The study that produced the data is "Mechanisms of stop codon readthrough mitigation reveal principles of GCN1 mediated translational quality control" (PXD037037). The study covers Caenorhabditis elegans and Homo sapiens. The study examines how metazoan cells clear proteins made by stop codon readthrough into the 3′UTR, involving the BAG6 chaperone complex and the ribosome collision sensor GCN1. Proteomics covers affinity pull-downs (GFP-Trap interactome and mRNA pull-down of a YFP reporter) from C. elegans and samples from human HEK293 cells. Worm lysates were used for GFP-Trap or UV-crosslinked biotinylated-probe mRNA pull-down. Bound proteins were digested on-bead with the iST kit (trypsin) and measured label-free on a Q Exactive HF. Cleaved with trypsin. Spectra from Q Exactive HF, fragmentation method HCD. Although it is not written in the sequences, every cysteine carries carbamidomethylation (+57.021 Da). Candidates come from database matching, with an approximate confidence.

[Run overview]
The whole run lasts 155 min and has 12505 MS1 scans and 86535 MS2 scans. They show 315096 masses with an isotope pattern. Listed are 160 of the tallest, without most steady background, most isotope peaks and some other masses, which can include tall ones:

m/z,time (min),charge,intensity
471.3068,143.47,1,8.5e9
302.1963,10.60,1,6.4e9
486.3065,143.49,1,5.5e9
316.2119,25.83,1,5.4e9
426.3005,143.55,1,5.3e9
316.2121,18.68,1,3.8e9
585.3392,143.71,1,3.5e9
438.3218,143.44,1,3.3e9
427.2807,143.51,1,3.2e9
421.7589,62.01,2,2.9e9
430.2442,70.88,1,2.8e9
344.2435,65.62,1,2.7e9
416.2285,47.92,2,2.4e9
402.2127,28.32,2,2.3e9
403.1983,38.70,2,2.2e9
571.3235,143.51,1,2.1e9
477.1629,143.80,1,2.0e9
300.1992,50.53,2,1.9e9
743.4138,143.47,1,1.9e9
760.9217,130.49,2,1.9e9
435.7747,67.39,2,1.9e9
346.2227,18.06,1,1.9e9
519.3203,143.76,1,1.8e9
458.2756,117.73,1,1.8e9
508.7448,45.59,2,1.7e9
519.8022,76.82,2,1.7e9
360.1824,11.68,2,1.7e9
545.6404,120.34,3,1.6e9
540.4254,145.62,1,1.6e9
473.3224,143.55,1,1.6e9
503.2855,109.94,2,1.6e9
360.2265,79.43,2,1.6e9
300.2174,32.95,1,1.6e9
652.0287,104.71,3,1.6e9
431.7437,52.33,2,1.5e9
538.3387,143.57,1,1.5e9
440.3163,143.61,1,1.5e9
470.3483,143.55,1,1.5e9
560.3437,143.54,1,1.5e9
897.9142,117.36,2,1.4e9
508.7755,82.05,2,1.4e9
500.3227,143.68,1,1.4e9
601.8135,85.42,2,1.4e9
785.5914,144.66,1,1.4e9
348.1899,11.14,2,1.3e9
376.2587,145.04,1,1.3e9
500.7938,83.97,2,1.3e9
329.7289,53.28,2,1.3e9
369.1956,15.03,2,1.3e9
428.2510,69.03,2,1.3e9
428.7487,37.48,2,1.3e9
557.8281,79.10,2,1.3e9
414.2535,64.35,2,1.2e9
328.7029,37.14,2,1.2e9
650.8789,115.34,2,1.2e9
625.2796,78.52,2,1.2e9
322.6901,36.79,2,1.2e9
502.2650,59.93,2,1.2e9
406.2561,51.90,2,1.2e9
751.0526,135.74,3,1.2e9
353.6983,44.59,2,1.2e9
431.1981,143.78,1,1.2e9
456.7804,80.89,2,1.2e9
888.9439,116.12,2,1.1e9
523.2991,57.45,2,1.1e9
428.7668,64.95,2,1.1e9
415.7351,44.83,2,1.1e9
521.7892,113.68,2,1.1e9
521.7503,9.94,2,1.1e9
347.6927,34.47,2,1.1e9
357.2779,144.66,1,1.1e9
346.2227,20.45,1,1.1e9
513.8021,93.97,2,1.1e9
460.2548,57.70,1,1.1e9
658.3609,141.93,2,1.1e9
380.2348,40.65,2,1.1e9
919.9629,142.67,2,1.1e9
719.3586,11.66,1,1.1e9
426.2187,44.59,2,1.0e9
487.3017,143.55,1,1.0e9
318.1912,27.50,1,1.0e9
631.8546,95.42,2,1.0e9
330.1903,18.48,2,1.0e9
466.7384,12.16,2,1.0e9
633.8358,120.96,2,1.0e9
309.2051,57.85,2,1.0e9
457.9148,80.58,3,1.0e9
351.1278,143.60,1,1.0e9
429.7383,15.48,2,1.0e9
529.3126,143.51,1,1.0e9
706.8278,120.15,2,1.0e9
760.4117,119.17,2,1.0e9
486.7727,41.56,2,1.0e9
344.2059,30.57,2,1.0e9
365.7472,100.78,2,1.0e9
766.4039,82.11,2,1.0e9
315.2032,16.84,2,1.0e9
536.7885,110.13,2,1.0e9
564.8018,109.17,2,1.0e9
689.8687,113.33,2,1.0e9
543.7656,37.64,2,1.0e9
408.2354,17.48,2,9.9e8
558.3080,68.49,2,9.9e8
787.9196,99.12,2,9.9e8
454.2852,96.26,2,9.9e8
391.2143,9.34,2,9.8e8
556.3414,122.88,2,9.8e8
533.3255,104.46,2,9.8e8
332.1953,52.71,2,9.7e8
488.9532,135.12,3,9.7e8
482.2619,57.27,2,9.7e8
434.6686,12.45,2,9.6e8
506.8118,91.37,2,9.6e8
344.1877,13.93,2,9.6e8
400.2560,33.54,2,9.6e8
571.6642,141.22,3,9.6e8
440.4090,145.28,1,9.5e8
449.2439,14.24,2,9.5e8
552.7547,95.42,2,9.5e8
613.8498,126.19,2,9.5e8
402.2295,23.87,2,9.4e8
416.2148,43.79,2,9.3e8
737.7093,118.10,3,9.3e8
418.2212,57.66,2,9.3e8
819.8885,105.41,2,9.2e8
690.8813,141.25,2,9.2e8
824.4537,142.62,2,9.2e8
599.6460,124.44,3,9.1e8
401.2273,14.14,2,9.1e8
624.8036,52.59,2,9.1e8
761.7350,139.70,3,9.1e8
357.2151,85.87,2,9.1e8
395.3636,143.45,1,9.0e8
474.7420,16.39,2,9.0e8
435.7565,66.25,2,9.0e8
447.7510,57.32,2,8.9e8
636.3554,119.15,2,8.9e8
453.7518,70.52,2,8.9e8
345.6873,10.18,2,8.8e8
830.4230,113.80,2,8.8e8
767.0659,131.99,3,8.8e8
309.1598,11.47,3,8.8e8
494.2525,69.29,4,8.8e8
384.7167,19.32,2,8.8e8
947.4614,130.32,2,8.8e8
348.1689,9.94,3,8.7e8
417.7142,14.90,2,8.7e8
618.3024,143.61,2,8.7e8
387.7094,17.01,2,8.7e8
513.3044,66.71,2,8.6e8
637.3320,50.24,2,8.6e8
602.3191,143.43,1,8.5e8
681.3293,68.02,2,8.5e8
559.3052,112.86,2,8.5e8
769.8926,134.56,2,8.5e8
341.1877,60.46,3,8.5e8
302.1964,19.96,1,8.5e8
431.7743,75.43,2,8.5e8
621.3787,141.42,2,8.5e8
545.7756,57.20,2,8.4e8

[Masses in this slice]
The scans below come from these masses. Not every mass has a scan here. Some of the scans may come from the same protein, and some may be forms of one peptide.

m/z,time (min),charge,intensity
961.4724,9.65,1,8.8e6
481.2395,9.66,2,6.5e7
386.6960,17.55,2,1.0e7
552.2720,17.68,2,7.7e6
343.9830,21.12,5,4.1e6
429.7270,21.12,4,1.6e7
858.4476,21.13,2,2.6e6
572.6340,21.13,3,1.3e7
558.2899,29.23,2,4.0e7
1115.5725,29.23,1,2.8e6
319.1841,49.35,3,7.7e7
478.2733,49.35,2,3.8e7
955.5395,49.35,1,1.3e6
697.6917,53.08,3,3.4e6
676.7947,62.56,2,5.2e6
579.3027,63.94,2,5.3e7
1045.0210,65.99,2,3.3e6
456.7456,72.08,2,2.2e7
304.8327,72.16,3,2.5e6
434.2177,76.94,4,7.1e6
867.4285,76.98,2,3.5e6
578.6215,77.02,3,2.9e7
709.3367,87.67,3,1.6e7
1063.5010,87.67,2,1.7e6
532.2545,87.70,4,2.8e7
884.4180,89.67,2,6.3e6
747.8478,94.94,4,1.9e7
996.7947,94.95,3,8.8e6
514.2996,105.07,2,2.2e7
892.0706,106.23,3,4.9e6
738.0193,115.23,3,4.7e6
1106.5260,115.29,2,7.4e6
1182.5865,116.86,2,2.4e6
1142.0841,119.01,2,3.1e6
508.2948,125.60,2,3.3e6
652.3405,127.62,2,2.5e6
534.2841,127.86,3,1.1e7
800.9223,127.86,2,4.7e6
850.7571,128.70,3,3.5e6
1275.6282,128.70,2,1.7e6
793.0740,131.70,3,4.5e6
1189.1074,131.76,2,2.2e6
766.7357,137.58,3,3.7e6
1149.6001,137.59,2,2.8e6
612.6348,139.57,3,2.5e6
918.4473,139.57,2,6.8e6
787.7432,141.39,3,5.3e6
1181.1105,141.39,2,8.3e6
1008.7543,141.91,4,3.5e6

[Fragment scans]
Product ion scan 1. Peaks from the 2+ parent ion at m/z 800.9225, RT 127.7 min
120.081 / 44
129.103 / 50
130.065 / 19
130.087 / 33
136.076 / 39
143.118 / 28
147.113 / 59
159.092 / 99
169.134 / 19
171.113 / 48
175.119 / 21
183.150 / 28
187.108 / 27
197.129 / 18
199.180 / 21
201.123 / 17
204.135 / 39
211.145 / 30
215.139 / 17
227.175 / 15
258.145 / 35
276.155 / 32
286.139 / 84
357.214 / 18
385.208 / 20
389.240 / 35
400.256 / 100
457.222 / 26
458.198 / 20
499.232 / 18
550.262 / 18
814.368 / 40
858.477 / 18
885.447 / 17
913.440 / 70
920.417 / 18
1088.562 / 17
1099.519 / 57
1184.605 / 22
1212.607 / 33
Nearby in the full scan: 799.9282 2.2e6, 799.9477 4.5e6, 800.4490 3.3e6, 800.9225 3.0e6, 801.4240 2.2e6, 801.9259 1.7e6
Candidates:
  RDADELNVWILEK (0.99)
Protein: Spectrin alpha chain (spc-1, G4S034)
Fragment ions: 129.103: y1-H2O; 130.087: y1-NH3; 147.113: y1; 159.092: Imm-W; 199.180: int(IL-CO); 227.175: int(IL); 258.145: y2-H2O; 276.155: y2; 389.240: y3; 457.222: b8 2+; 458.198: b4; 550.262: b9 2+; 814.368: b7; 885.447: a8; 913.440: b8; 1099.519: b9; 1184.605: a10; 1212.607: b10

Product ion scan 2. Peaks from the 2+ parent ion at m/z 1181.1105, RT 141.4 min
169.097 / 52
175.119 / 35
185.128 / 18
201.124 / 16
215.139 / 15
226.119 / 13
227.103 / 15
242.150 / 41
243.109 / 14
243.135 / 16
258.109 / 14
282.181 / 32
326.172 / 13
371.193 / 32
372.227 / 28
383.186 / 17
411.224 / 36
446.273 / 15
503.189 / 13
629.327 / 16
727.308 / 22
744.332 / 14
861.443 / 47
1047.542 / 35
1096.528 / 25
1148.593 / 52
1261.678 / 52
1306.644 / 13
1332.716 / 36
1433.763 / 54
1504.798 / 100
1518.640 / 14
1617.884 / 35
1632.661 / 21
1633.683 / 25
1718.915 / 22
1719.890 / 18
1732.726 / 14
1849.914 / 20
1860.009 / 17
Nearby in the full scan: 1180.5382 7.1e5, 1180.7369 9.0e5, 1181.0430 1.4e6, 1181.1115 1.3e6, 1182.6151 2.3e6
Candidates:
  LQEMNQIATALTSVGQTETAVR (0.99)
Protein: Spectrin alpha chain (spc-1, G4S034)
Fragment ions: 175.119: y1; 185.128: int(IA); 215.139: int(LT); 242.150: b2; 243.109: int(NQ); 258.109: int(QE); 371.193: b3; 446.273: y4; 727.308: b6-NH3; 744.332: b6; 861.443: y8; 1047.542: y10; 1148.593: y11; 1261.678: y12; 1332.716: y13; 1433.763: y14; 1504.798: y15; 1617.884: y16

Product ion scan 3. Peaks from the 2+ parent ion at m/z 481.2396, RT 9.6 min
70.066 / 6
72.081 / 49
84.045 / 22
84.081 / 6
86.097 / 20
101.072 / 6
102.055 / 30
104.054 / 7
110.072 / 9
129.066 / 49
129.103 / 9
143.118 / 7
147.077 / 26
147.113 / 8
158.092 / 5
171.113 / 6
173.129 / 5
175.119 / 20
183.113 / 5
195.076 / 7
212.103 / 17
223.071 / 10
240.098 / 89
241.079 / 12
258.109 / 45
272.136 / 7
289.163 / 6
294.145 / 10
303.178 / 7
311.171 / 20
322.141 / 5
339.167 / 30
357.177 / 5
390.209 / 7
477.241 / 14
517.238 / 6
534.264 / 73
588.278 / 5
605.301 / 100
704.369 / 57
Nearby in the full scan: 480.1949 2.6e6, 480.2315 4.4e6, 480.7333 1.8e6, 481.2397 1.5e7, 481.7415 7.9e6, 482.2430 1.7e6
Candidates:
  EQVAGSTNR (0.99)
Protein: Spectrin alpha chain (spc-1, G4S034)
Fragment ions: 72.081: Imm-V; 84.045: Imm-E-H2O; 101.072: Imm-Q; 102.055: a1; 129.066: int(AG); 143.118: int(VA-CO); 158.092: y1-NH3; 171.113: int(VA); 175.119: y1; 240.098: b2-H2O; 241.079: b2-NH3; 258.109: b2; 272.136: y2-NH3; 289.163: y2; 294.145: y6-H2O 2+; 339.167: b3-H2O; 357.177: b3; 390.209: y3; 477.241: y4; 517.238: y5-NH3; 534.264: y5; 588.278: y6-NH3; 605.301: y6; 704.369: y7

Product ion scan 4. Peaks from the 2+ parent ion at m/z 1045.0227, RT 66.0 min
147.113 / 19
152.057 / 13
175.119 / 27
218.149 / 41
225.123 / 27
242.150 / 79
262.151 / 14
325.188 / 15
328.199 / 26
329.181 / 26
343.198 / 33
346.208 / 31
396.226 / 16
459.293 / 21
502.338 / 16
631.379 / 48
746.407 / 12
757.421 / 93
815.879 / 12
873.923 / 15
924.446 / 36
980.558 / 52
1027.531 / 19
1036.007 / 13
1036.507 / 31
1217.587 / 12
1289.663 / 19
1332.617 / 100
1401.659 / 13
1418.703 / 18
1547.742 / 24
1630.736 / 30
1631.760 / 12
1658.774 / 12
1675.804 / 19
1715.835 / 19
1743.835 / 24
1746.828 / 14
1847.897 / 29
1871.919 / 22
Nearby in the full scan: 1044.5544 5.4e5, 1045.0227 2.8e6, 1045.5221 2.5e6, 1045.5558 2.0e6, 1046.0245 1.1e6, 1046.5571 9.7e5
Candidates:
  LQTAQEENFRDPSNLQAK (0.99)
Protein: Spectrin alpha chain (spc-1, G4S034)
Fragment ions: 147.113: y1; 218.149: y2; 225.123: b2-NH3; 242.150: b2; 325.188: b3-H2O; 328.199: y3-H2O; 329.181: y3-NH3; 343.198: b3; 346.208: y3; 396.226: b4-H2O; 459.293: y4; 757.421: y7; 815.879: b14 2+; 873.923: y15 2+; 924.446: y16 2+; 1036.007: parent-H2O 2+; 1036.507: parent-NH3 2+; 1217.587: b10; 1289.663: y11; 1332.617: b11; 1418.703: y12; 1547.742: y13; 1630.736: b14; 1658.774: y14-NH3; 1675.804: y14; 1715.835: a15; 1743.835: b15; 1746.828: y15; 1847.897: y16

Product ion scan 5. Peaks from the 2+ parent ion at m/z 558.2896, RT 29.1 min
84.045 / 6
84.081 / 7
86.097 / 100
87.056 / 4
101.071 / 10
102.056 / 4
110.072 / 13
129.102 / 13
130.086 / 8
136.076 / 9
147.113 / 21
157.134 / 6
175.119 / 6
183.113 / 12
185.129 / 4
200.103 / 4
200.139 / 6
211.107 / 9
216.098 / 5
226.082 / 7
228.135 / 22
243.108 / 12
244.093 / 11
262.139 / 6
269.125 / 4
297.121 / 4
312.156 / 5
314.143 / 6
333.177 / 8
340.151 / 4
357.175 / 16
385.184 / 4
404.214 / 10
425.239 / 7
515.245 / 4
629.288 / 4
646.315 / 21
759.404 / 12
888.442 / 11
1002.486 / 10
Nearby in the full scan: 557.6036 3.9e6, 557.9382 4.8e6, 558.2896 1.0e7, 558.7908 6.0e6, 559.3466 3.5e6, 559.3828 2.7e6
Candidates:
  INEINQAADK (0.99)
Protein: Spectrin alpha chain (spc-1, G4S034)
Fragment ions: 84.045: Imm-E-H2O; 84.081: Imm-K-NH3; 86.097: Imm-L/I; 87.056: Imm-N; 101.071: Imm-Q; 102.056: Imm-E; 129.102: y1-H2O; 130.086: y1-NH3; 147.113: y1; 200.103: int(QA); 200.139: a2; 211.107: b2-NH3; 216.098: int(NE-CO); 226.082: int(NE-H2O); 228.135: b2; 243.108: int(NQ); 244.093: int(NE); 262.139: y2; 314.143: int(NQA); 333.177: y3; 340.151: b3-NH3; 357.175: b3; 385.184: int(NQAA); 404.214: y4; 515.245: y5-NH3; 629.288: y6-NH3; 646.315: y6; 759.404: y7; 888.442: y8; 1002.486: y9

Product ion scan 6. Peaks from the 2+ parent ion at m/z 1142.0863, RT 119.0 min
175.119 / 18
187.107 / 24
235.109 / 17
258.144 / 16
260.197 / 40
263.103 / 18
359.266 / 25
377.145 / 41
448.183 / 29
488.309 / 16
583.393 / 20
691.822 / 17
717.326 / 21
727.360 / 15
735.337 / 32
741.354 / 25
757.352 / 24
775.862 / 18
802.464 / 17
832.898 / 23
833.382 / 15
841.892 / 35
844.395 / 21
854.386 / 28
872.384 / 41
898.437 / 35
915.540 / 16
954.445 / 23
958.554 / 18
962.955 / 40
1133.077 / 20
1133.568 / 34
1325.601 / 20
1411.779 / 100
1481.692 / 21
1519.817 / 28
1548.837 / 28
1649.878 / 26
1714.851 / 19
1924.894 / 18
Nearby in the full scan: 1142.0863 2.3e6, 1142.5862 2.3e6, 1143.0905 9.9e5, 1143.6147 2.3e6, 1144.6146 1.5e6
Candidates:
  QLAQQFQEEEHFNAPVIVR (0.60)
Protein: Spectrin alpha chain (spc-1, G4S034), if the peptide is right
Fragment ions: 175.119: y1; 583.393: y5; 841.892: b14-H2O 2+; 915.540: y8; 1133.077: parent-H2O 2+; 1133.568: parent-NH3 2+; 1714.851: y14

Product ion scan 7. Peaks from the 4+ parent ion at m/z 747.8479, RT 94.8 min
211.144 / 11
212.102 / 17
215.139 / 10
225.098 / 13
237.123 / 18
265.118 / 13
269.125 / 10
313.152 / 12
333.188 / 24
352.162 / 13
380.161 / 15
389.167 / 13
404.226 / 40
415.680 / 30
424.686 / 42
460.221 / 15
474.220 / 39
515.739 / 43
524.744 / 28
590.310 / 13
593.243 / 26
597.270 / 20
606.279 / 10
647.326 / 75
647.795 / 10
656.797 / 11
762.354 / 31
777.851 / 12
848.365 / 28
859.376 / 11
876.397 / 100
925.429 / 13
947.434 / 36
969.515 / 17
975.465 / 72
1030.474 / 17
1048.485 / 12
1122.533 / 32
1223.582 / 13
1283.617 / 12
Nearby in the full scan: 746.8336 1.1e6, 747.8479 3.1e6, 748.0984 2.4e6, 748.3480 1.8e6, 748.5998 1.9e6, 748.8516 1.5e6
Candidates:
  GHSSHSPSAVTYTGQGPNTFVNDGWASAR (0.99)
Protein: Cytochrome c oxidase polypeptide VIIc (cox-7c, O18687)
Fragment ions: 212.102: int(PN); 225.098: int(HS); 237.123: int(TY-CO); 265.118: int(TY); 269.125: int(GPN); 313.152: int(PNT); 333.188: y3; 380.161: b8-H2O 2+; 389.167: b8 2+; 404.226: y4; 415.680: b9-H2O 2+; 424.686: b9 2+; 460.221: int(PNTF); 474.220: b10 2+; 515.739: b11-H2O 2+; 524.744: b11 2+; 590.310: y5; 593.243: b6; 597.270: b12-H2O 2+; 606.279: b12 2+; 647.326: y6; 647.795: b13-H2O 2+; 656.797: b13 2+; 762.354: y7; 777.851: b16 2+; 848.365: b9; 859.376: y8-NH3; 876.397: y8; 947.434: b10; 975.465: y9; 1030.474: b11-H2O; 1048.485: b11; 1122.533: y10; 1223.582: y11

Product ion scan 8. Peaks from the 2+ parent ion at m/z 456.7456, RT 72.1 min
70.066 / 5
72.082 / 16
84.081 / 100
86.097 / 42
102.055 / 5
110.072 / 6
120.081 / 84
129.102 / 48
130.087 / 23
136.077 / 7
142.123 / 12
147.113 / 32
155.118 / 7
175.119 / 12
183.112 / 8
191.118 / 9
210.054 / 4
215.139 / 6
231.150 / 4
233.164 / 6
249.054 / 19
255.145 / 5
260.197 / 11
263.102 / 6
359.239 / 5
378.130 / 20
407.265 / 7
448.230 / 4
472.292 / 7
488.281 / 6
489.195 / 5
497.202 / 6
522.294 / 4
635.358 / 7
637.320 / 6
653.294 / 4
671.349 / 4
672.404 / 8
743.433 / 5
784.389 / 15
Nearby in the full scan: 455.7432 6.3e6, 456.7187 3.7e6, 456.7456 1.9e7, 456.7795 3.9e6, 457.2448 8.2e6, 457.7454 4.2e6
Candidates:
  KFDDFLK (0.99)
Protein: Spectrin alpha chain (spc-1, G4S034)
Fragment ions: 84.081: Imm-K-NH3; 86.097: Imm-L/I; 120.081: Imm-F; 129.102: y1-H2O; 130.087: y1-NH3; 147.113: y1; 260.197: y2; 263.102: int(FD); 378.130: int(FDD); 407.265: y3; 448.230: parent-NH3 2+; 489.195: b4-NH3; 522.294: y4; 637.320: y5; 653.294: b5; 784.389: y6

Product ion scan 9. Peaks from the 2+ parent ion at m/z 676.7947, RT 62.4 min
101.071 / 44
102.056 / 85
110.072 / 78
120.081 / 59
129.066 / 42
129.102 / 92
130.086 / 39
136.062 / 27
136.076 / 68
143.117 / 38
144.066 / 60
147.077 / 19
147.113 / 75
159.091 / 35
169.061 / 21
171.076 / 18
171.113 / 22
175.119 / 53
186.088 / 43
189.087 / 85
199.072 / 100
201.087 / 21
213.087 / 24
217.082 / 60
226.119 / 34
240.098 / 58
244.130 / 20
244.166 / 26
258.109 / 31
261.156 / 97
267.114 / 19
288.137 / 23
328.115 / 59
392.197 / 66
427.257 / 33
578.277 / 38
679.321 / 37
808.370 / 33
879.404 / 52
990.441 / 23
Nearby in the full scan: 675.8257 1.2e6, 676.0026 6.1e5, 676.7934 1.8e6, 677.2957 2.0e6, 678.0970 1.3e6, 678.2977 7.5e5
Candidates:
  DTEQAETWMNK (0.99)
Protein: Spectrin alpha chain (spc-1, G4S034)
Fragment ions: 101.071: Imm-Q; 102.056: Imm-E; 129.102: y1-H2O; 130.086: y1-NH3; 147.113: y1; 159.091: Imm-W; 189.087: a2; 199.072: b2-H2O; 201.087: int(AE); 217.082: b2; 240.098: int(EQ-H2O); 244.130: y2-NH3; 258.109: int(EQ); 261.156: y2; 288.137: int(TW); 328.115: b3-H2O; 392.197: y3; 578.277: y4; 679.321: y5; 808.370: y6; 879.404: y7; 990.441: y8-NH3

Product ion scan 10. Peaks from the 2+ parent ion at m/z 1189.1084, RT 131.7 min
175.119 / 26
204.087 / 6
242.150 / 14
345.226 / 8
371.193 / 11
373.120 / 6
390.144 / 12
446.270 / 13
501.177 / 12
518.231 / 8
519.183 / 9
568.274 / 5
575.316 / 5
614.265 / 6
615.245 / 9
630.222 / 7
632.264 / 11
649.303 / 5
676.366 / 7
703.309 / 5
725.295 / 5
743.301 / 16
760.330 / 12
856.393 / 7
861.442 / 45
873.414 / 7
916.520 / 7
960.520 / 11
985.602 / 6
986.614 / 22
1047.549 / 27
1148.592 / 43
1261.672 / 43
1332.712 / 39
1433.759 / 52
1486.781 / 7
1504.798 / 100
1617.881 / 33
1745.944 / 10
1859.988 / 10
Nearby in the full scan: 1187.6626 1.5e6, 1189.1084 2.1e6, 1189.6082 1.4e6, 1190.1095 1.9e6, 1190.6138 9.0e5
Compared with scan 2, this peptide measures about 16.00 Da heavier. The peaks in common include that scan's y8, y10, y11, y12, y13, y14, y15 and y16. Shifted by that mass: scan 2's b6 to 760.330.
Candidates:
  LQEM(+15.99)NQIATALTSVGQTETAVR (0.99)
Protein: Spectrin alpha chain (spc-1, G4S034)
Fragment ions: 175.119: y1; 242.150: b2; 345.226: y3; 371.193: b3; 390.144: int(M(+15.99)NQ); 446.270: y4; 518.231: b4; 568.274: b5-CH4SO; 575.316: y5; 614.265: b5-H2O; 615.245: b5-NH3; 676.366: y6; 743.301: b6-NH3; 760.330: b6; 856.393: b7-NH3; 861.442: y8; 873.414: b7; 960.520: y9; 1047.549: y10; 1148.592: y11; 1261.672: y12; 1332.712: y13; 1433.759: y14; 1486.781: y15-H2O; 1504.798: y15; 1617.881: y16; 1745.944: y17; 1859.988: y18

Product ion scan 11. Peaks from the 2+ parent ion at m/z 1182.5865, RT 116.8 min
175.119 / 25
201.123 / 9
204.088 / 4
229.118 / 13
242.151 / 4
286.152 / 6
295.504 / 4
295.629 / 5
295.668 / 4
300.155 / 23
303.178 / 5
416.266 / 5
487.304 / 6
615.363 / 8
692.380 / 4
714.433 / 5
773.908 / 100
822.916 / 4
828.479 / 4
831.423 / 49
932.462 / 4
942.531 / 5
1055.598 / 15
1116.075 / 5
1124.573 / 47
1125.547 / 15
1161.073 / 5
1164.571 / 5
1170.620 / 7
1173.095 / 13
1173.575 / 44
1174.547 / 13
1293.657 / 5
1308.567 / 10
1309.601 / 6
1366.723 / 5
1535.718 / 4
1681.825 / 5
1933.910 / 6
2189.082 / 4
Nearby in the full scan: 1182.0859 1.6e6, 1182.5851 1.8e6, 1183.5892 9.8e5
Candidates:
  DLALSSDDYGRDLNNVQALQR via the M+1 peak (0.99)
Protein: Spectrin alpha chain (spc-1, G4S034)
Fragment ions: 175.119: y1; 201.123: a2; 229.118: b2; 242.151: int(LQ); 286.152: y2-NH3; 300.155: b3; 303.178: y2; 416.266: y3; 487.304: y4; 615.363: y5; 692.380: y12 2+; 714.433: y6; 773.908: y13 2+; 822.916: y14-NH3 2+; 828.479: y7; 831.423: y14 2+; 932.462: y16 2+; 1055.598: y9; 1116.075: y20-NH3 2+; 1124.573: y20 2+; 1170.620: y10; 1173.095: parent-H2O 2+; 1173.575: parent-NH3 2+; 1308.567: b12; 1366.723: y12-NH3; 1535.718: b14; 1933.910: y17-NH3; 2189.082: b20

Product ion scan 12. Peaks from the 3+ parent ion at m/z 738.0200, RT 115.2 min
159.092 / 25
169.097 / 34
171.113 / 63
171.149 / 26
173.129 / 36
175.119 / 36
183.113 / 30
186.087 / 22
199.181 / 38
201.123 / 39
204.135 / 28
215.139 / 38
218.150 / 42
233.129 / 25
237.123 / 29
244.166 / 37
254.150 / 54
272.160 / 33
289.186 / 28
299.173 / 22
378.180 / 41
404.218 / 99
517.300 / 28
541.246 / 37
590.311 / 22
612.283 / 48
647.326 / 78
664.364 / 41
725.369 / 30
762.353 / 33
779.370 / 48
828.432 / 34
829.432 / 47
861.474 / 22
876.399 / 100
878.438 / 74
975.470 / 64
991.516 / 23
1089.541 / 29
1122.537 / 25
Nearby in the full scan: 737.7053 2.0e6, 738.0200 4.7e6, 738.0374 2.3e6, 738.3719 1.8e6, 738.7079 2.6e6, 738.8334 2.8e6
Relative to scan 7, the neutral mass is about 776.32 Da lighter. Shared peaks include scan 7's y4, y5, y6, y7, y8, y9 and y10. Shifted by that mass: scan 7's b10 to 171.113 (b2 here), b11 to 272.160 (b3 here).
Candidates:
  AVTYTGQGPNTFVNDGWASAR (0.99)
Protein: Cytochrome c oxidase polypeptide VIIc (cox-7c, O18687)
Fragment ions: 159.092: Imm-W; 171.113: b2; 173.129: int(VT-CO); 175.119: y1; 183.113: int(VT-H2O); 186.087: int(GQ); 201.123: int(VT); 244.166: a3; 254.150: b3-H2O; 272.160: b3; 404.218: y4; 590.311: y5; 612.283: y11 2+; 647.326: y6; 762.353: y7; 876.399: y8; 975.470: y9; 1122.537: y10

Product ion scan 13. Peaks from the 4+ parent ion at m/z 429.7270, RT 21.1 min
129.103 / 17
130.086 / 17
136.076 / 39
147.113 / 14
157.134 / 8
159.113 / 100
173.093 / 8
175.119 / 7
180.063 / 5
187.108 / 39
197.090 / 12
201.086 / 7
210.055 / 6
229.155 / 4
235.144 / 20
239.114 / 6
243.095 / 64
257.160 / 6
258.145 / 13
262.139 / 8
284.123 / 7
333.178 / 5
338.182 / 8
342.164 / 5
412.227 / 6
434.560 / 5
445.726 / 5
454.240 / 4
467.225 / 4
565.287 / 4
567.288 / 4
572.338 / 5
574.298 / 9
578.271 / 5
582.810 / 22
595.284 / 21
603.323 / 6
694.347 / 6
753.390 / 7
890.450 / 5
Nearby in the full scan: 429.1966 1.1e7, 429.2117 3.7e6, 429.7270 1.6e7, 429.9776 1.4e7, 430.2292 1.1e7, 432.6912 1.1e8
Candidates:
  LAETHPDRAEAIHQK (0.90)
Protein: Spectrin alpha chain (spc-1, G4S034)
Fragment ions: 129.103: y1-H2O; 130.086: y1-NH3; 147.113: y1; 157.134: a2; 257.160: y2-H2O; 258.145: y2-NH3; 412.227: y3; 434.560: y11 3+; 574.298: y10-NH3 2+; 582.810: y10 2+

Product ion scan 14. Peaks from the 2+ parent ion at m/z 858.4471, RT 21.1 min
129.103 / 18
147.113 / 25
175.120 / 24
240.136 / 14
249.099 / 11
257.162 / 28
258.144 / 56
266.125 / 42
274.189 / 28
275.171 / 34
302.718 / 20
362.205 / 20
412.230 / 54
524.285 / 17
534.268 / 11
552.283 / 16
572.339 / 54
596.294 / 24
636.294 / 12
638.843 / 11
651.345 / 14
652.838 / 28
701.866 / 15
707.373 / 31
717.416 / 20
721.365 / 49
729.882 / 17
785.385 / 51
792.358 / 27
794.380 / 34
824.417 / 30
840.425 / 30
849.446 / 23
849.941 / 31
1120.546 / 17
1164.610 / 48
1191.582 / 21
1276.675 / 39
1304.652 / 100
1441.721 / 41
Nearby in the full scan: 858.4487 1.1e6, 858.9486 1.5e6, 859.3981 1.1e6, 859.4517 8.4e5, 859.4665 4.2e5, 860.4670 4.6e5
Candidates:
  LAETHPDRAEAIHQK (0.99)
Protein: Spectrin alpha chain (spc-1, G4S034)
Fragment ions: 129.103: y1-H2O; 147.113: y1; 257.162: y2-H2O; 258.144: y2-NH3; 266.125: int(HQ); 275.171: y2; 412.230: y3; 524.285: a5; 534.268: b5-H2O; 552.283: b5; 596.294: b11 2+; 651.345: y11 2+; 652.838: b12 2+; 701.866: y12 2+; 707.373: y6-H2O; 721.365: b13 2+; 785.385: b14 2+; 849.446: parent-H2O 2+; 849.941: parent-NH3 2+; 1120.546: b10; 1164.610: y10; 1191.582: b11; 1276.675: a12; 1304.652: b12; 1441.721: b13

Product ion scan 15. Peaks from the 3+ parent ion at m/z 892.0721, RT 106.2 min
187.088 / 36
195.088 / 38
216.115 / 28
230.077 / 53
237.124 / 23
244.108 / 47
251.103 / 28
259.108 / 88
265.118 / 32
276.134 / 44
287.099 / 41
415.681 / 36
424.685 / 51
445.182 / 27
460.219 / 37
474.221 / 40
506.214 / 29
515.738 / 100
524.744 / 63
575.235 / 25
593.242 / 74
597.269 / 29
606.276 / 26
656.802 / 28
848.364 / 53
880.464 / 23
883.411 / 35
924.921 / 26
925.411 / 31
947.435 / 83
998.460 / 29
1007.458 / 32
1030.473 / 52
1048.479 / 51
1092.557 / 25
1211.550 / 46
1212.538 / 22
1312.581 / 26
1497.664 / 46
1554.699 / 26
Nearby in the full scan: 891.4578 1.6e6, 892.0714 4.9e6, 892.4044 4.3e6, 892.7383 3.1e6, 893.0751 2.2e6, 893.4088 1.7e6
Relative to scan 7, the neutral mass is about 314.17 Da lighter. Shared peaks include scan 7's b9, b9 2+, b10, b10 2+, b11, b11 2+, b12 2+ and b13 2+. Shifted by that mass: scan 7's y5 to 276.134 (y2 here).
Candidates:
  GHSSHSPSAVTYTGQGPNTFVNDGWA (0.99)
Protein: Cytochrome c oxidase polypeptide VIIc (cox-7c, O18687)
Fragment ions: 195.088: b2; 216.115: int(GW-CO); 230.077: int(ND); 237.124: int(TY-CO); 244.108: int(GW); 265.118: int(TY); 276.134: y2; 287.099: int(NDG); 415.681: b9-H2O 2+; 424.685: b9 2+; 460.219: int(PNTF); 474.221: b10 2+; 506.214: b5; 515.738: b11-H2O 2+; 524.744: b11 2+; 575.235: b6-H2O; 593.242: b6; 597.269: b12-H2O 2+; 606.276: b12 2+; 656.802: b13 2+; 848.364: b9; 883.411: b18 2+; 924.921: b19-H2O 2+; 925.411: b19-NH3 2+; 947.435: b10; 998.460: b20-H2O 2+; 1007.458: b20 2+; 1030.473: b11-H2O; 1048.479: b11; 1211.550: b12; 1312.581: b13; 1497.664: b15; 1554.699: b16

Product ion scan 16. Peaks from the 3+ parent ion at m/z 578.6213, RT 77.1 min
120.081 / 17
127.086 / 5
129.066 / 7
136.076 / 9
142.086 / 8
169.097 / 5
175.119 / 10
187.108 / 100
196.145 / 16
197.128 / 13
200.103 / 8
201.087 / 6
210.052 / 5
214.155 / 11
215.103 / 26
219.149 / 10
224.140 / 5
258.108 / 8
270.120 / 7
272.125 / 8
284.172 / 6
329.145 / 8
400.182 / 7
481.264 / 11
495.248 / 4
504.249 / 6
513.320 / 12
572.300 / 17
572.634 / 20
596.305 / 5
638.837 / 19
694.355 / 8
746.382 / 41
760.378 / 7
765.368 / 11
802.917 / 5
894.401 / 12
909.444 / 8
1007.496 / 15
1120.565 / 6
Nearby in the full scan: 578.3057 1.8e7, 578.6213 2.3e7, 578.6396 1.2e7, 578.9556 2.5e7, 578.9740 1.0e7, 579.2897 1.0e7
Candidates:
  DVAGAEALLESHQEHK (0.90)
Protein: Spectrin alpha chain (spc-1, G4S034)
Fragment ions: 187.108: a2; 200.103: int(AGA); 215.103: b2; 258.108: int(GAE); 272.125: int(AEA); 284.172: y2; 329.145: int(AGAE); 495.248: y8-H2O 2+; 504.249: y8 2+; 596.305: y10 2+; 760.378: y14 2+; 765.368: y6; 894.401: y7; 1007.496: y8; 1120.565: y9

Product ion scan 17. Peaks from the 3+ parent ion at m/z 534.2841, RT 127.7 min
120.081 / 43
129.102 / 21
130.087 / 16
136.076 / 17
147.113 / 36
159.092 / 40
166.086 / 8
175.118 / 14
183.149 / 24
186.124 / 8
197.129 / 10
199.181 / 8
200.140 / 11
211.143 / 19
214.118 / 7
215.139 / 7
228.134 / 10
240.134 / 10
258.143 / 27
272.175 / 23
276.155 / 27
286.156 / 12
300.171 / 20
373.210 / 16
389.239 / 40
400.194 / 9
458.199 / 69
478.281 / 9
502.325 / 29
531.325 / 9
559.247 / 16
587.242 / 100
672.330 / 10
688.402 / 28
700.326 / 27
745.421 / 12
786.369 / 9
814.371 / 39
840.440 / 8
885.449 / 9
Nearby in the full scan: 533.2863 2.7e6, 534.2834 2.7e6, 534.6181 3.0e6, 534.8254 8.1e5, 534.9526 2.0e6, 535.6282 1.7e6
Same neutral mass as scan 1, in a different charge state and at about the same time. Shared peaks include that scan's b4, b7, y1, y2 and y3.
Candidates:
  RDADELNVWILEK (0.99)
Protein: Spectrin alpha chain (spc-1, G4S034)
Fragment ions: 129.102: y1-H2O; 130.087: y1-NH3; 147.113: y1; 159.092: Imm-W; 186.124: int(NV-CO); 200.140: int(LN-CO); 214.118: int(NV); 228.134: int(LN); 258.143: y2-H2O; 272.175: int(WI-CO); 276.155: y2; 286.156: int(VW); 300.171: int(WI); 389.239: y3; 458.199: b4; 502.325: y4; 559.247: a5; 587.242: b5; 672.330: a6; 688.402: y5; 700.326: b6; 786.369: a7; 814.371: b7

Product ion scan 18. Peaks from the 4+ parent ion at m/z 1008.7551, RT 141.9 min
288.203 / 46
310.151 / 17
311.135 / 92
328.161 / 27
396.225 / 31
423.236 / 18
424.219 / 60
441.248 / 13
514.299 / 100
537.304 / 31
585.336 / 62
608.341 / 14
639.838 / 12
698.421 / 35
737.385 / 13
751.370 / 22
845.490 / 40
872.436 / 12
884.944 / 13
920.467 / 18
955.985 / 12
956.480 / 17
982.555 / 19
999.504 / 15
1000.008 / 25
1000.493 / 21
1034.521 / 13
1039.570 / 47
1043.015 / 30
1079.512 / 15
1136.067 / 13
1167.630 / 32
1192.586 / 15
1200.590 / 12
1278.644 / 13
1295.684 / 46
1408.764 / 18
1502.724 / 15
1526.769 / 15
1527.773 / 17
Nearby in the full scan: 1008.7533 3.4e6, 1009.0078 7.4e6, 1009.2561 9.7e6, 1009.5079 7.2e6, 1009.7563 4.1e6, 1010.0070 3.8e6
Candidates:
  QQALIAEIANHDSQIESVSSAANDMIQQGHFLAPEIR (0.99)
Protein: Spectrin alpha chain (spc-1, G4S034)
Fragment ions: 288.203: y2; 310.151: b3-H2O; 311.135: b3-NH3; 328.161: b3; 423.236: b4-H2O; 424.219: b4-NH3; 441.248: b4; 514.299: y4; 537.304: b5-NH3; 585.336: y5; 608.341: b6-NH3; 639.838: y11-NH3 2+; 698.421: y6; 737.385: b7-NH3; 751.370: b14-H2O 2+; 845.490: y7; 872.436: b16-H2O 2+; 884.944: y15 2+; 920.467: y16 2+; 955.985: y17 2+; 956.480: y17 2+ M+1; 982.555: y8; 999.504: y18 2+; 1000.008: y18 2+ M+1; 1039.570: y9; 1043.015: y19 2+; 1136.067: y21 2+; 1167.630: y10; 1200.590: y22 2+; 1278.644: y11-NH3; 1295.684: y11; 1408.764: y12; 1502.724: b14-NH3

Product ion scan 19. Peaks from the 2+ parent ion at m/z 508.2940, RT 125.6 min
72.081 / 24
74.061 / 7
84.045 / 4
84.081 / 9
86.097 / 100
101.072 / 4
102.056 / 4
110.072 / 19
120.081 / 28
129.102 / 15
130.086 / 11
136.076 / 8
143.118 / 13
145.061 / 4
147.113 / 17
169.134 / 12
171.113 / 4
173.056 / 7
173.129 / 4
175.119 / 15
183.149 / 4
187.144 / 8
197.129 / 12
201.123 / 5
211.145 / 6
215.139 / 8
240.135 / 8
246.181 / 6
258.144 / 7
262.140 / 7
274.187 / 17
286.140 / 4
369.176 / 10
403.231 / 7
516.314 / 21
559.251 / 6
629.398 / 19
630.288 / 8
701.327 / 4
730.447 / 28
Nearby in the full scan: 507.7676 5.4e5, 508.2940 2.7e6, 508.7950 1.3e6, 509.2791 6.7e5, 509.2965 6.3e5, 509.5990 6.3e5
Candidates:
  N(+0.98)GLTLIEVR (0.98)
Protein: Probable succinyl-CoA:3-ketoacid coenzyme A transferase, mitochondrial (C05C10.3, Q09450)
Fragment ions: 72.081: Imm-V; 74.061: Imm-T; 84.045: Imm-E-H2O; 86.097: Imm-L/I; 102.056: Imm-E; 143.118: int(GL-CO); 145.061: a2; 171.113: int(GL); 173.056: b2; 175.119: y1; 187.144: int(LT-CO); 197.129: int(LT-H2O); 215.139: int(LT); 258.144: a3; 274.187: y2; 286.140: b3; 369.176: b4-H2O; 403.231: y3; 516.314: y4; 629.398: y5; 730.447: y6

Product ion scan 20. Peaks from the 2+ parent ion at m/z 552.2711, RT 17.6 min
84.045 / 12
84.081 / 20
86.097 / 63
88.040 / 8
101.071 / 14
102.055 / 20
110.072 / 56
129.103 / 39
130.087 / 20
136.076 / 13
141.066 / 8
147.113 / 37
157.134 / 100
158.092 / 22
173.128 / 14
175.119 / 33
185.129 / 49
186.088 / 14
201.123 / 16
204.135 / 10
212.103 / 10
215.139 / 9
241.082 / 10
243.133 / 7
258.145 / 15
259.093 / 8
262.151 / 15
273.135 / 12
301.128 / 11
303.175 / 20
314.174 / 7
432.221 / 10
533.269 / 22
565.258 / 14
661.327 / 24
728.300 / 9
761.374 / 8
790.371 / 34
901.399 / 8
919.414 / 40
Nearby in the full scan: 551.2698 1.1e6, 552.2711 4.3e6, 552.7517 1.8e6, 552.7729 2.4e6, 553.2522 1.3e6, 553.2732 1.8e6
Candidates:
  ALEEQTEQR (0.99)
Protein: Spectrin alpha chain (spc-1, G4S034)
Fragment ions: 84.045: Imm-E-H2O; 86.097: Imm-L/I; 101.071: Imm-Q; 102.055: Imm-E; 157.134: a2; 158.092: y1-NH3; 175.119: y1; 185.129: b2; 215.139: int(LE-CO); 241.082: int(EE-H2O); 243.133: int(LE); 259.093: int(EE); 303.175: y2; 314.174: b3; 432.221: y3; 533.269: y4; 661.327: y5; 790.371: y6; 901.399: y7-H2O; 919.414: y7

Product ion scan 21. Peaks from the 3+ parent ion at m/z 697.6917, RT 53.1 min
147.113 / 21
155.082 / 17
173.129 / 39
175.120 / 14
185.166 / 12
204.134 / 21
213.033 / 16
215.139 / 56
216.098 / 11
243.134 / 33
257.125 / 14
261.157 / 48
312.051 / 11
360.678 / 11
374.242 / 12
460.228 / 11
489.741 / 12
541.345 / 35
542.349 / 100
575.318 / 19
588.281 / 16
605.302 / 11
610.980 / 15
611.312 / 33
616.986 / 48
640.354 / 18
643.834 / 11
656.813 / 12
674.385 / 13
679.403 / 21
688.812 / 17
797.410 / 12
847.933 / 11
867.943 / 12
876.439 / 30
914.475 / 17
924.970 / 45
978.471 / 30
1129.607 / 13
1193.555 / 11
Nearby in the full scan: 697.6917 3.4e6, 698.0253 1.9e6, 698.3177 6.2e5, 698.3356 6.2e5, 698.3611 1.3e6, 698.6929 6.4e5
Candidates:
  IEPGTAQQHAQQQVNSIGGK (0.99)
Protein: Spectrin alpha chain (spc-1, G4S034)
Fragment ions: 147.113: y1; 204.134: y2; 215.139: a2; 243.134: b2; 261.157: y3; 374.242: y4; 575.318: y6; 616.986: y18 3+; 674.385: y7; 797.410: y15 2+; 847.933: y16 2+; 867.943: y17-NH3 2+; 876.439: y17 2+; 924.970: y18 2+; 1129.607: y11

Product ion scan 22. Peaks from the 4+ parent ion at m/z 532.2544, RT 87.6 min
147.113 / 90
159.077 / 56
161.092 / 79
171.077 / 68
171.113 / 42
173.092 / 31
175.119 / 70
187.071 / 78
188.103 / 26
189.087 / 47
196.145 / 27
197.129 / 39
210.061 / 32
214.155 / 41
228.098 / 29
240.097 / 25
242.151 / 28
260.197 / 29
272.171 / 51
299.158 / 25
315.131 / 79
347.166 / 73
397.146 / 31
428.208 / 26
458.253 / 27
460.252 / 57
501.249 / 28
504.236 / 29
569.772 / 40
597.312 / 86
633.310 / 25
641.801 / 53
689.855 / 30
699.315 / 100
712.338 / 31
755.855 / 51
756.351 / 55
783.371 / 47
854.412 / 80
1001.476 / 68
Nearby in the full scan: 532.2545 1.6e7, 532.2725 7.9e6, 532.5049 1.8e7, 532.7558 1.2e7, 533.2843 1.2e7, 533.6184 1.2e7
Candidates:
  STGEQIIDSGHFAADHIGDR (0.99)
Protein: Spectrin alpha chain (spc-1, G4S034)
Fragment ions: 159.077: int(TG); 161.092: a2; 171.077: b2-H2O; 171.113: int(IG); 175.119: y1; 187.071: int(GE); 189.087: b2; 214.155: int(QI-CO); 228.098: b3-H2O; 242.151: int(QI); 299.158: y5 2+; 315.131: int(GEQ); 347.166: y3; 397.146: int(DSGH); 428.208: y12 3+; 460.252: y4; 501.249: y9 2+; 504.236: y14 3+; 569.772: y10 2+; 597.312: y5; 641.801: y12 2+; 699.315: y13 2+; 712.338: y6; 755.855: y14 2+; 756.351: b15-H2O 2+; 783.371: y7; 854.412: y8; 1001.476: y9

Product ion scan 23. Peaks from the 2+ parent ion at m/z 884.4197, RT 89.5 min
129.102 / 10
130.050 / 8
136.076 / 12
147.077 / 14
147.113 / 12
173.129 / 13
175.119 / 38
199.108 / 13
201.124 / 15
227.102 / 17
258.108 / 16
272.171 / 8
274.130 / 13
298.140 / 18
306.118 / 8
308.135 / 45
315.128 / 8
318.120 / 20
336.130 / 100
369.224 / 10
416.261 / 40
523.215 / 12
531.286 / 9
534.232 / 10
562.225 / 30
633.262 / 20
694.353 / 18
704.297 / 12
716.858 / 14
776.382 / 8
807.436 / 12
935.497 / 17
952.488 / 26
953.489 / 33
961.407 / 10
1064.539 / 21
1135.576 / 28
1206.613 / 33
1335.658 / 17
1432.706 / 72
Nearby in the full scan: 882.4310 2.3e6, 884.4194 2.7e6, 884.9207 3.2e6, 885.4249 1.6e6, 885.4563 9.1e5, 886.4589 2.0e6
Candidates:
  (-17.03)-QSHPEAAEQIYDLQR (0.99)
Protein: Spectrin alpha chain (spc-1, G4S034)
Fragment ions: 136.076: Imm-Y; 175.119: y1; 199.108: int(PE-CO); 227.102: int(PE); 258.108: int(EQ); 298.140: int(PEA); 308.135: a3; 318.120: b3-H2O; 336.130: b3; 416.261: y3; 531.286: y4; 534.232: a5; 562.225: b5; 633.262: b6; 694.353: y5; 704.297: b7; 716.858: y12 2+; 776.382: y13-H2O 2+; 807.436: y6; 935.497: y7; 961.407: b9; 1064.539: y8; 1135.576: y9; 1206.613: y10; 1335.658: y11; 1432.706: y12

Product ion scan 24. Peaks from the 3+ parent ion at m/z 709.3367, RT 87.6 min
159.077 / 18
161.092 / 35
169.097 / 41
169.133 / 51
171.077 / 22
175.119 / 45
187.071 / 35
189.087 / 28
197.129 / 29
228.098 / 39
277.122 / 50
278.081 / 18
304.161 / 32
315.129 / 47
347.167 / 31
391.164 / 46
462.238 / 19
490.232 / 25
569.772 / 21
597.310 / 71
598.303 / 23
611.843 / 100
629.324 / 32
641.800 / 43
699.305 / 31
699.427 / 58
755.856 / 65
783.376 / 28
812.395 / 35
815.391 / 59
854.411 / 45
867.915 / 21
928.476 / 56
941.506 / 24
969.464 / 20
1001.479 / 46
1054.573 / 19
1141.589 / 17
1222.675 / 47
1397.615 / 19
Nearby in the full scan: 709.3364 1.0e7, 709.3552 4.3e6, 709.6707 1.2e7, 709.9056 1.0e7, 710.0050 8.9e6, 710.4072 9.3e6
The same neutral mass as scan 22, in a different charge state and at about the same time. Shared peaks include scan 22's y3, y5, y7, y8, y9, y10 2+, y12 2+ and y14 2+.
Candidates:
  STGEQIIDSGHFAADHIGDR (0.99)
Protein: Spectrin alpha chain (spc-1, G4S034)
Fragment ions: 159.077: int(TG); 161.092: a2; 171.077: b2-H2O; 175.119: y1; 187.071: int(GE); 189.087: b2; 228.098: b3-H2O; 315.129: int(GEQ); 347.167: y3; 569.772: y10 2+; 597.310: y5; 641.800: y12 2+; 755.856: y14 2+; 783.376: y7; 812.395: y15 2+; 854.411: y8; 867.915: y16-NH3 2+; 969.464: y18 2+; 1001.479: y9; 1397.615: y13

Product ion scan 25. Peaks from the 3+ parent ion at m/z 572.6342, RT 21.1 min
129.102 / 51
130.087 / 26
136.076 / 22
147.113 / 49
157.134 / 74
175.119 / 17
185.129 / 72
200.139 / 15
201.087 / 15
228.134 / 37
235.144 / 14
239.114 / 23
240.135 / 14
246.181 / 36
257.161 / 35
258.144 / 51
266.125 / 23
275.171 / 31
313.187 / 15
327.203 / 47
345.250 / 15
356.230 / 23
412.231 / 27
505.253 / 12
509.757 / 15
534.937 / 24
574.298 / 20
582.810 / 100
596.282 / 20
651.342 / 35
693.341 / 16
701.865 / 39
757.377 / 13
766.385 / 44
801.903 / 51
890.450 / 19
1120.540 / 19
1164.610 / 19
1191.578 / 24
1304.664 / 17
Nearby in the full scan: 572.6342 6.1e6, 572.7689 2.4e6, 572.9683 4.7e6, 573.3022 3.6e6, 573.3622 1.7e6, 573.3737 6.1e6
The same neutral mass as scan 14, at another charge and at about the same time. The peaks in common include scan 14's b11, b12, y1, y2, y3, y10, y11 2+ and y12 2+.
Candidates:
  LAETHPDRAEAIHQK (0.99)
Protein: Spectrin alpha chain (spc-1, G4S034)
Fragment ions: 129.102: y1-H2O; 130.087: y1-NH3; 147.113: y1; 157.134: a2; 185.129: b2; 201.087: int(AE); 239.114: int(TH); 257.161: y2-H2O; 258.144: y2-NH3; 266.125: int(HQ); 275.171: y2; 412.231: y3; 534.937: y14 3+; 574.298: y10-NH3 2+; 582.810: y10 2+; 651.342: y11 2+; 701.865: y12 2+; 757.377: y13-H2O 2+; 766.385: y13 2+; 801.903: y14 2+; 1120.540: b10; 1164.610: y10; 1191.578: b11; 1304.664: b12

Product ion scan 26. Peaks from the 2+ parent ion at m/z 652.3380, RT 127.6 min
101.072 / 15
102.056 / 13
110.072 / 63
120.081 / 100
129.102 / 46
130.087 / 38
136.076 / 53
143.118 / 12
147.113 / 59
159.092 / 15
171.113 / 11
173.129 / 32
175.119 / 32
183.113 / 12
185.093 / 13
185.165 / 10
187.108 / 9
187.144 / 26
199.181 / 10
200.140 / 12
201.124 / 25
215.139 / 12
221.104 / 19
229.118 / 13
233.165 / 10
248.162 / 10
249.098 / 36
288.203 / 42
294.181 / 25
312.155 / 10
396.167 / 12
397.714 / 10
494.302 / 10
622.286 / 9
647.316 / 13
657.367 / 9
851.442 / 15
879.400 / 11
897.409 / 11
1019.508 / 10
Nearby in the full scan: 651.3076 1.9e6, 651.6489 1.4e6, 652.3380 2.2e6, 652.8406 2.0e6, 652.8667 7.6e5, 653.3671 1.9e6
Candidates:
  (-17.03)-QEVLGHYSIFK (0.99)
Protein: Spectrin alpha chain (spc-1, G4S034)
Fragment ions: 101.072: Imm-Q; 102.056: Imm-E; 110.072: Imm-H; 120.081: Imm-F; 129.102: y1-H2O; 130.087: y1-NH3; 136.076: Imm-Y; 143.118: int(LG-CO); 147.113: y1; 171.113: int(LG); 173.129: int(SI-CO); 183.113: int(SI-H2O); 201.124: int(SI); 229.118: int(EV); 294.181: y2; 312.155: a3; 397.714: y6 2+; 494.302: y4; 647.316: b6; 657.367: y5; 851.442: y7; 879.400: b8-H2O; 897.409: b8

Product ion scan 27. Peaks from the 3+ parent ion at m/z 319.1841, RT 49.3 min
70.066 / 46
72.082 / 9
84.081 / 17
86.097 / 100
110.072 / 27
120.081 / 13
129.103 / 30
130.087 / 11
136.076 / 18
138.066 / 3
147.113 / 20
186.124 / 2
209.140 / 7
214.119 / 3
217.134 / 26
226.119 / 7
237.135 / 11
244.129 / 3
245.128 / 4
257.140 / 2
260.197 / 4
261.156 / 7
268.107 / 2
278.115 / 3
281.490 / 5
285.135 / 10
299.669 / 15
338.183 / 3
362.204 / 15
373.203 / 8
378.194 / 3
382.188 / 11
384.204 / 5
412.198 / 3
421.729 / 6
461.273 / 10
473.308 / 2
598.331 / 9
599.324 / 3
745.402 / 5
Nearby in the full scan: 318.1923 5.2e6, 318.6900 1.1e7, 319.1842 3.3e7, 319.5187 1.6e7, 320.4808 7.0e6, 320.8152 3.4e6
Candidates:
  LPFHVTNK (0.99)
Protein: Cytochrome c oxidase polypeptide VIIc (cox-7c, O18687)
Fragment ions: 70.066: Imm-P; 72.082: Imm-V; 84.081: Imm-K-NH3; 86.097: Imm-L/I; 110.072: Imm-H; 120.081: Imm-F; 129.103: y1-H2O; 130.087: y1-NH3; 147.113: y1; 209.140: int(HV-CO); 217.134: int(PF-CO); 237.135: int(HV); 244.129: y2-NH3; 245.128: int(PF); 257.140: int(FH-CO); 261.156: y2; 281.490: y7 3+; 285.135: int(FH); 299.669: y5 2+; 338.183: int(HVT); 362.204: y3; 373.203: y6 2+; 382.188: int(PFH); 384.204: int(FHV); 421.729: y7 2+; 461.273: y4; 598.331: y5; 745.402: y6

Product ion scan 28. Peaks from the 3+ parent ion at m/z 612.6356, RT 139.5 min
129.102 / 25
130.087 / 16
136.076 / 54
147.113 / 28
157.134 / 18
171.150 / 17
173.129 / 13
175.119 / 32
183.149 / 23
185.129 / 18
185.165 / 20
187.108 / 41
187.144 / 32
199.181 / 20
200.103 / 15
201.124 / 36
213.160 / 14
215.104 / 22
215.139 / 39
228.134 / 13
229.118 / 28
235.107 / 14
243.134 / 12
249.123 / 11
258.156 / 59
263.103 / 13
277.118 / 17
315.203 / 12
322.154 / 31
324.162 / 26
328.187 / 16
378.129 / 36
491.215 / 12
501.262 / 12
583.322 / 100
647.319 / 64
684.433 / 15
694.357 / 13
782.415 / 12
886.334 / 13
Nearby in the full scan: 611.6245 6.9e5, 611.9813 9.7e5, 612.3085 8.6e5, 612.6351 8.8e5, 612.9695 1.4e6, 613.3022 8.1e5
Candidates:
  FDDLVESLAAQPIDM(+15.99)R (0.90)
Protein: Transmembrane protein 98 (CELE_K10C3.4, O45665)
Fragment ions: 175.119: y1; 235.107: a2; 258.156: y2-CH4SO; 263.103: b2; 322.154: y2; 324.162: y5 2+; 328.187: int(DLV); 378.129: b3; 491.215: b4; 583.322: y5-CH4SO; 647.319: y5; 782.415: y7-CH4SO

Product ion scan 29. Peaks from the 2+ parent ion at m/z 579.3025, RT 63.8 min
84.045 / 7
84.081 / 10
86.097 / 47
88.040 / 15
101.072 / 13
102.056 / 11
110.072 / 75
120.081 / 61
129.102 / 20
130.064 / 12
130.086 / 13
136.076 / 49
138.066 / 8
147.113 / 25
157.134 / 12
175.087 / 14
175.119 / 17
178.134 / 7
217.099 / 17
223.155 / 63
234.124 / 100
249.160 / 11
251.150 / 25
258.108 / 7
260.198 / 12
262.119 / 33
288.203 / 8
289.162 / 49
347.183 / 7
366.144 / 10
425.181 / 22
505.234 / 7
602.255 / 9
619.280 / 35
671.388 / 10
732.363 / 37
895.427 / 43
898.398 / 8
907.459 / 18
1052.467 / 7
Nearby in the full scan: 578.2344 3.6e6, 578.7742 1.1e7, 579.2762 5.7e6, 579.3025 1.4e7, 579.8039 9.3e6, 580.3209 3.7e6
Candidates:
  HINFEQELK (0.90)
Protein: Spectrin alpha chain (spc-1, G4S034)
Fragment ions: 84.045: Imm-E-H2O; 84.081: Imm-K-NH3; 86.097: Imm-L/I; 101.072: Imm-Q; 102.056: Imm-E; 110.072: Imm-H; 120.081: Imm-F; 129.102: y1-H2O; 130.086: y1-NH3; 147.113: y1; 223.155: a2; 251.150: b2; 260.198: y2; 347.183: b3-H2O; 898.398: b7; 907.459: y7

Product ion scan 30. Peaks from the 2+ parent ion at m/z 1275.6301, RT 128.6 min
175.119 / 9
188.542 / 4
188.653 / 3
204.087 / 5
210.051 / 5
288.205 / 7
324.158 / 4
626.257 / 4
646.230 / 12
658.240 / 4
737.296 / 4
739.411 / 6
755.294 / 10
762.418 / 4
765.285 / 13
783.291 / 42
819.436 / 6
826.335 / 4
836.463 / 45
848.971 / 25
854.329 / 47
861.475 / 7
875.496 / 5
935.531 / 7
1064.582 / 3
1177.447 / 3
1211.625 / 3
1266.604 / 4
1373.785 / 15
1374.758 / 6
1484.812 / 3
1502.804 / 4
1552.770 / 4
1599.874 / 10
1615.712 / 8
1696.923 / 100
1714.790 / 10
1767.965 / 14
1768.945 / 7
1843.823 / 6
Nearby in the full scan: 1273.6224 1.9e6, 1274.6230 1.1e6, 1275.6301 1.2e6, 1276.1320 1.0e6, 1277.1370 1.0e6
Candidates:
  (+42.01)-ADSNDTHAPPEPVLEVPPPQEIR (0.99)
Protein: Spectrin alpha chain (spc-1, G4S034)
Fragment ions: 175.119: y1; 288.205: y2; 324.158: int(PPE); 646.230: b6; 739.411: y6; 755.294: a7; 765.285: b7-H2O; 783.291: b7; 819.436: y7-NH3; 826.335: a8; 836.463: y7; 848.971: y15 2+; 854.329: b8; 935.531: y8; 1064.582: y9; 1373.785: y12; 1484.812: y13-H2O; 1599.874: y14; 1615.712: b15; 1696.923: y15; 1714.790: b16; 1767.965: y16

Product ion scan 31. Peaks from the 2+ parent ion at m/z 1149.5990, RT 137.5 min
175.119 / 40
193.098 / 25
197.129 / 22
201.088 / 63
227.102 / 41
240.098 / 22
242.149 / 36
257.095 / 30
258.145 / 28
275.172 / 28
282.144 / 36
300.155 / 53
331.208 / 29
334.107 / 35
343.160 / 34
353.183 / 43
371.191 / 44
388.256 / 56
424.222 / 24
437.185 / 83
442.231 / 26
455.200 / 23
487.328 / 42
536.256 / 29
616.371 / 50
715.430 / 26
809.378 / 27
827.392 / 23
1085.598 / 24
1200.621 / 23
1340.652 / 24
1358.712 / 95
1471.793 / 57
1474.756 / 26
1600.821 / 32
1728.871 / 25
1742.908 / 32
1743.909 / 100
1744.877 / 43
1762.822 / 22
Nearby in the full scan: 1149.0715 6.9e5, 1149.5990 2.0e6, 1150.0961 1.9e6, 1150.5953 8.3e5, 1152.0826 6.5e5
Candidates:
  EAVAAQQEIGTDLEQVEVLQK (0.99)
Protein: Spectrin alpha chain (spc-1, G4S034)
Fragment ions: 201.088: b2; 242.149: int(LQ); 258.145: y2-NH3; 275.172: y2; 282.144: b3-H2O; 300.155: b3; 353.183: b4-H2O; 371.191: b4; 388.256: y3; 424.222: b5-H2O; 442.231: b5; 487.328: y4; 616.371: y5; 715.430: y6; 809.378: b8-H2O; 827.392: b8; 1358.712: y12; 1471.793: y13; 1600.821: y14; 1728.871: y15

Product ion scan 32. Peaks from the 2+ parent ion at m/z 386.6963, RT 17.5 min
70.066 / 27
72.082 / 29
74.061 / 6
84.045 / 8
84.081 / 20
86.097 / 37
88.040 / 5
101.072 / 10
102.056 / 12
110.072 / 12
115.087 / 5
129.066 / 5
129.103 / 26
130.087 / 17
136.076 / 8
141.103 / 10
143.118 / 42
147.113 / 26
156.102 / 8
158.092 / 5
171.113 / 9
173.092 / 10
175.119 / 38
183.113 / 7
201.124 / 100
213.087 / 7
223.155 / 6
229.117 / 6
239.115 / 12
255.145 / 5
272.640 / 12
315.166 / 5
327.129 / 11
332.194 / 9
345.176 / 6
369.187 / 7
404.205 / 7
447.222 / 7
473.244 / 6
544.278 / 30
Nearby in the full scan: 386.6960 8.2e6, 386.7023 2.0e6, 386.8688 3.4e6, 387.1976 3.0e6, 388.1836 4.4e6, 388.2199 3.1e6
Candidates:
  DIPDNAK (0.60)
Protein: Probable succinyl-CoA:3-ketoacid coenzyme A transferase, mitochondrial (C05C10.3, Q09450), if the peptide is right
Fragment ions: 70.066: Imm-P; 84.081: Imm-K-NH3; 86.097: Imm-L/I; 88.040: a1; 129.103: y1-H2O; 130.087: y1-NH3; 147.113: y1; 201.124: a2; 213.087: int(PD); 229.117: b2; 272.640: y5 2+; 315.166: y3-NH3; 327.129: int(PDN); 332.194: y3; 447.222: y4; 544.278: y5

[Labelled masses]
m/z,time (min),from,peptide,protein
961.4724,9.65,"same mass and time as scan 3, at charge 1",EQVAGSTNR,spc-1
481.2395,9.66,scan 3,EQVAGSTNR,spc-1
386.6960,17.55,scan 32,DIPDNAK (uncertain),"C05C10.3, if the peptide is right"
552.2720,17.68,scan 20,ALEEQTEQR,spc-1
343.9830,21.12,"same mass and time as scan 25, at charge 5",LAETHPDRAEAIHQK,spc-1
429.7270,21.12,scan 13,LAETHPDRAEAIHQK,spc-1
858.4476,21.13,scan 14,LAETHPDRAEAIHQK,spc-1
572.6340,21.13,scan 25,LAETHPDRAEAIHQK,spc-1
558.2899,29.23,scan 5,INEINQAADK,spc-1
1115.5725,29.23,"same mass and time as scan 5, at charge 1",INEINQAADK,spc-1
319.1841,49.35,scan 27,LPFHVTNK,cox-7c
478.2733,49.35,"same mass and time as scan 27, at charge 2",LPFHVTNK,cox-7c
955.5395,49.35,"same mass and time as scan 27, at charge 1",LPFHVTNK,cox-7c
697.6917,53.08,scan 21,IEPGTAQQHAQQQVNSIGGK,spc-1
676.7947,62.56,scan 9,DTEQAETWMNK,spc-1
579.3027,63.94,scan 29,HINFEQELK,spc-1
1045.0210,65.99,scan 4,LQTAQEENFRDPSNLQAK,spc-1
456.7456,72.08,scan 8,KFDDFLK,spc-1
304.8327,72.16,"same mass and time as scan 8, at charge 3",KFDDFLK,spc-1
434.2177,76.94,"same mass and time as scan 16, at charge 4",DVAGAEALLESHQEHK,spc-1
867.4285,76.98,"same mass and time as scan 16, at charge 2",DVAGAEALLESHQEHK,spc-1
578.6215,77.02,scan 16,DVAGAEALLESHQEHK,spc-1
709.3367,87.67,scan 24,STGEQIIDSGHFAADHIGDR,spc-1
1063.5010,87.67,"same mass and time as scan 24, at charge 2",STGEQIIDSGHFAADHIGDR,spc-1
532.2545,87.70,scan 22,STGEQIIDSGHFAADHIGDR,spc-1
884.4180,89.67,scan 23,(-17.03)-QSHPEAAEQIYDLQR,spc-1
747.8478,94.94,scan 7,GHSSHSPSAVTYTGQGPNTFVNDGWASAR,cox-7c
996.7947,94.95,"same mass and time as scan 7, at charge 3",GHSSHSPSAVTYTGQGPNTFVNDGWASAR,cox-7c
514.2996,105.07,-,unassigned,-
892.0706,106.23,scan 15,GHSSHSPSAVTYTGQGPNTFVNDGWA,cox-7c
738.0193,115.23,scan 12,AVTYTGQGPNTFVNDGWASAR,cox-7c
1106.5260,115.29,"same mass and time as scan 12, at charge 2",AVTYTGQGPNTFVNDGWASAR,cox-7c
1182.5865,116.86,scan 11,DLALSSDDYGRDLNNVQALQR via the M+1 peak,spc-1
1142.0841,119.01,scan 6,QLAQQFQEEEHFNAPVIVR (uncertain),"spc-1, if the peptide is right"
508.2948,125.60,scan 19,N(+0.98)GLTLIEVR,C05C10.3
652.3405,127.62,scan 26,(-17.03)-QEVLGHYSIFK,spc-1
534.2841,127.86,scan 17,RDADELNVWILEK,spc-1
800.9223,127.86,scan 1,RDADELNVWILEK,spc-1
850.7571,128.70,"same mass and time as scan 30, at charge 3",(+42.01)-ADSNDTHAPPEPVLEVPPPQEIR,spc-1
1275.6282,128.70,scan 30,(+42.01)-ADSNDTHAPPEPVLEVPPPQEIR,spc-1
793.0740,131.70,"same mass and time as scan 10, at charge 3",LQEM(+15.99)NQIATALTSVGQTETAVR,spc-1
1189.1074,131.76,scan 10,LQEM(+15.99)NQIATALTSVGQTETAVR,spc-1
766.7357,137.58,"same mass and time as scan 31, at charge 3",EAVAAQQEIGTDLEQVEVLQK,spc-1
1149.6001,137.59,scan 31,EAVAAQQEIGTDLEQVEVLQK,spc-1
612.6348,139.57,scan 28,FDDLVESLAAQPIDM(+15.99)R,Transmembrane protein 98 (O45665)
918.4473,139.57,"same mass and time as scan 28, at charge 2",FDDLVESLAAQPIDM(+15.99)R,Transmembrane protein 98 (O45665)
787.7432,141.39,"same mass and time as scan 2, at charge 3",LQEMNQIATALTSVGQTETAVR,spc-1
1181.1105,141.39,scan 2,LQEMNQIATALTSVGQTETAVR,spc-1
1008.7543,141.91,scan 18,QQALIAEIANHDSQIESVSSAANDMIQQGHFLAPEIR,spc-1

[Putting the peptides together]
- Scans 1, 2, 3, 4, 5, 8, 9, 10, 11, 13, 14, 16, 17, 18, 20, 21, 22, 23, 24, 25, 26, 29, 30 and 31: 19 peptides of Spectrin alpha chain (spc-1, G4S034). These scans cover residues 2-24, 37-47, 68-98, 207-213, 222-231, 292-312, 338-352, 409-424, 492-502, 631-639, 650-669, 821-829, 843-879, 1040-1059, 1105-1125, 1141-1162, 1176-1184 and 1260-1274 of its 2427 residues. Scan 6 may belong here too.
- Scans 7, 12, 15 and 27: 4 peptides of Cytochrome c oxidase polypeptide VIIc (cox-7c, O18687). These scans cover residues 17-53 of its 84 residues.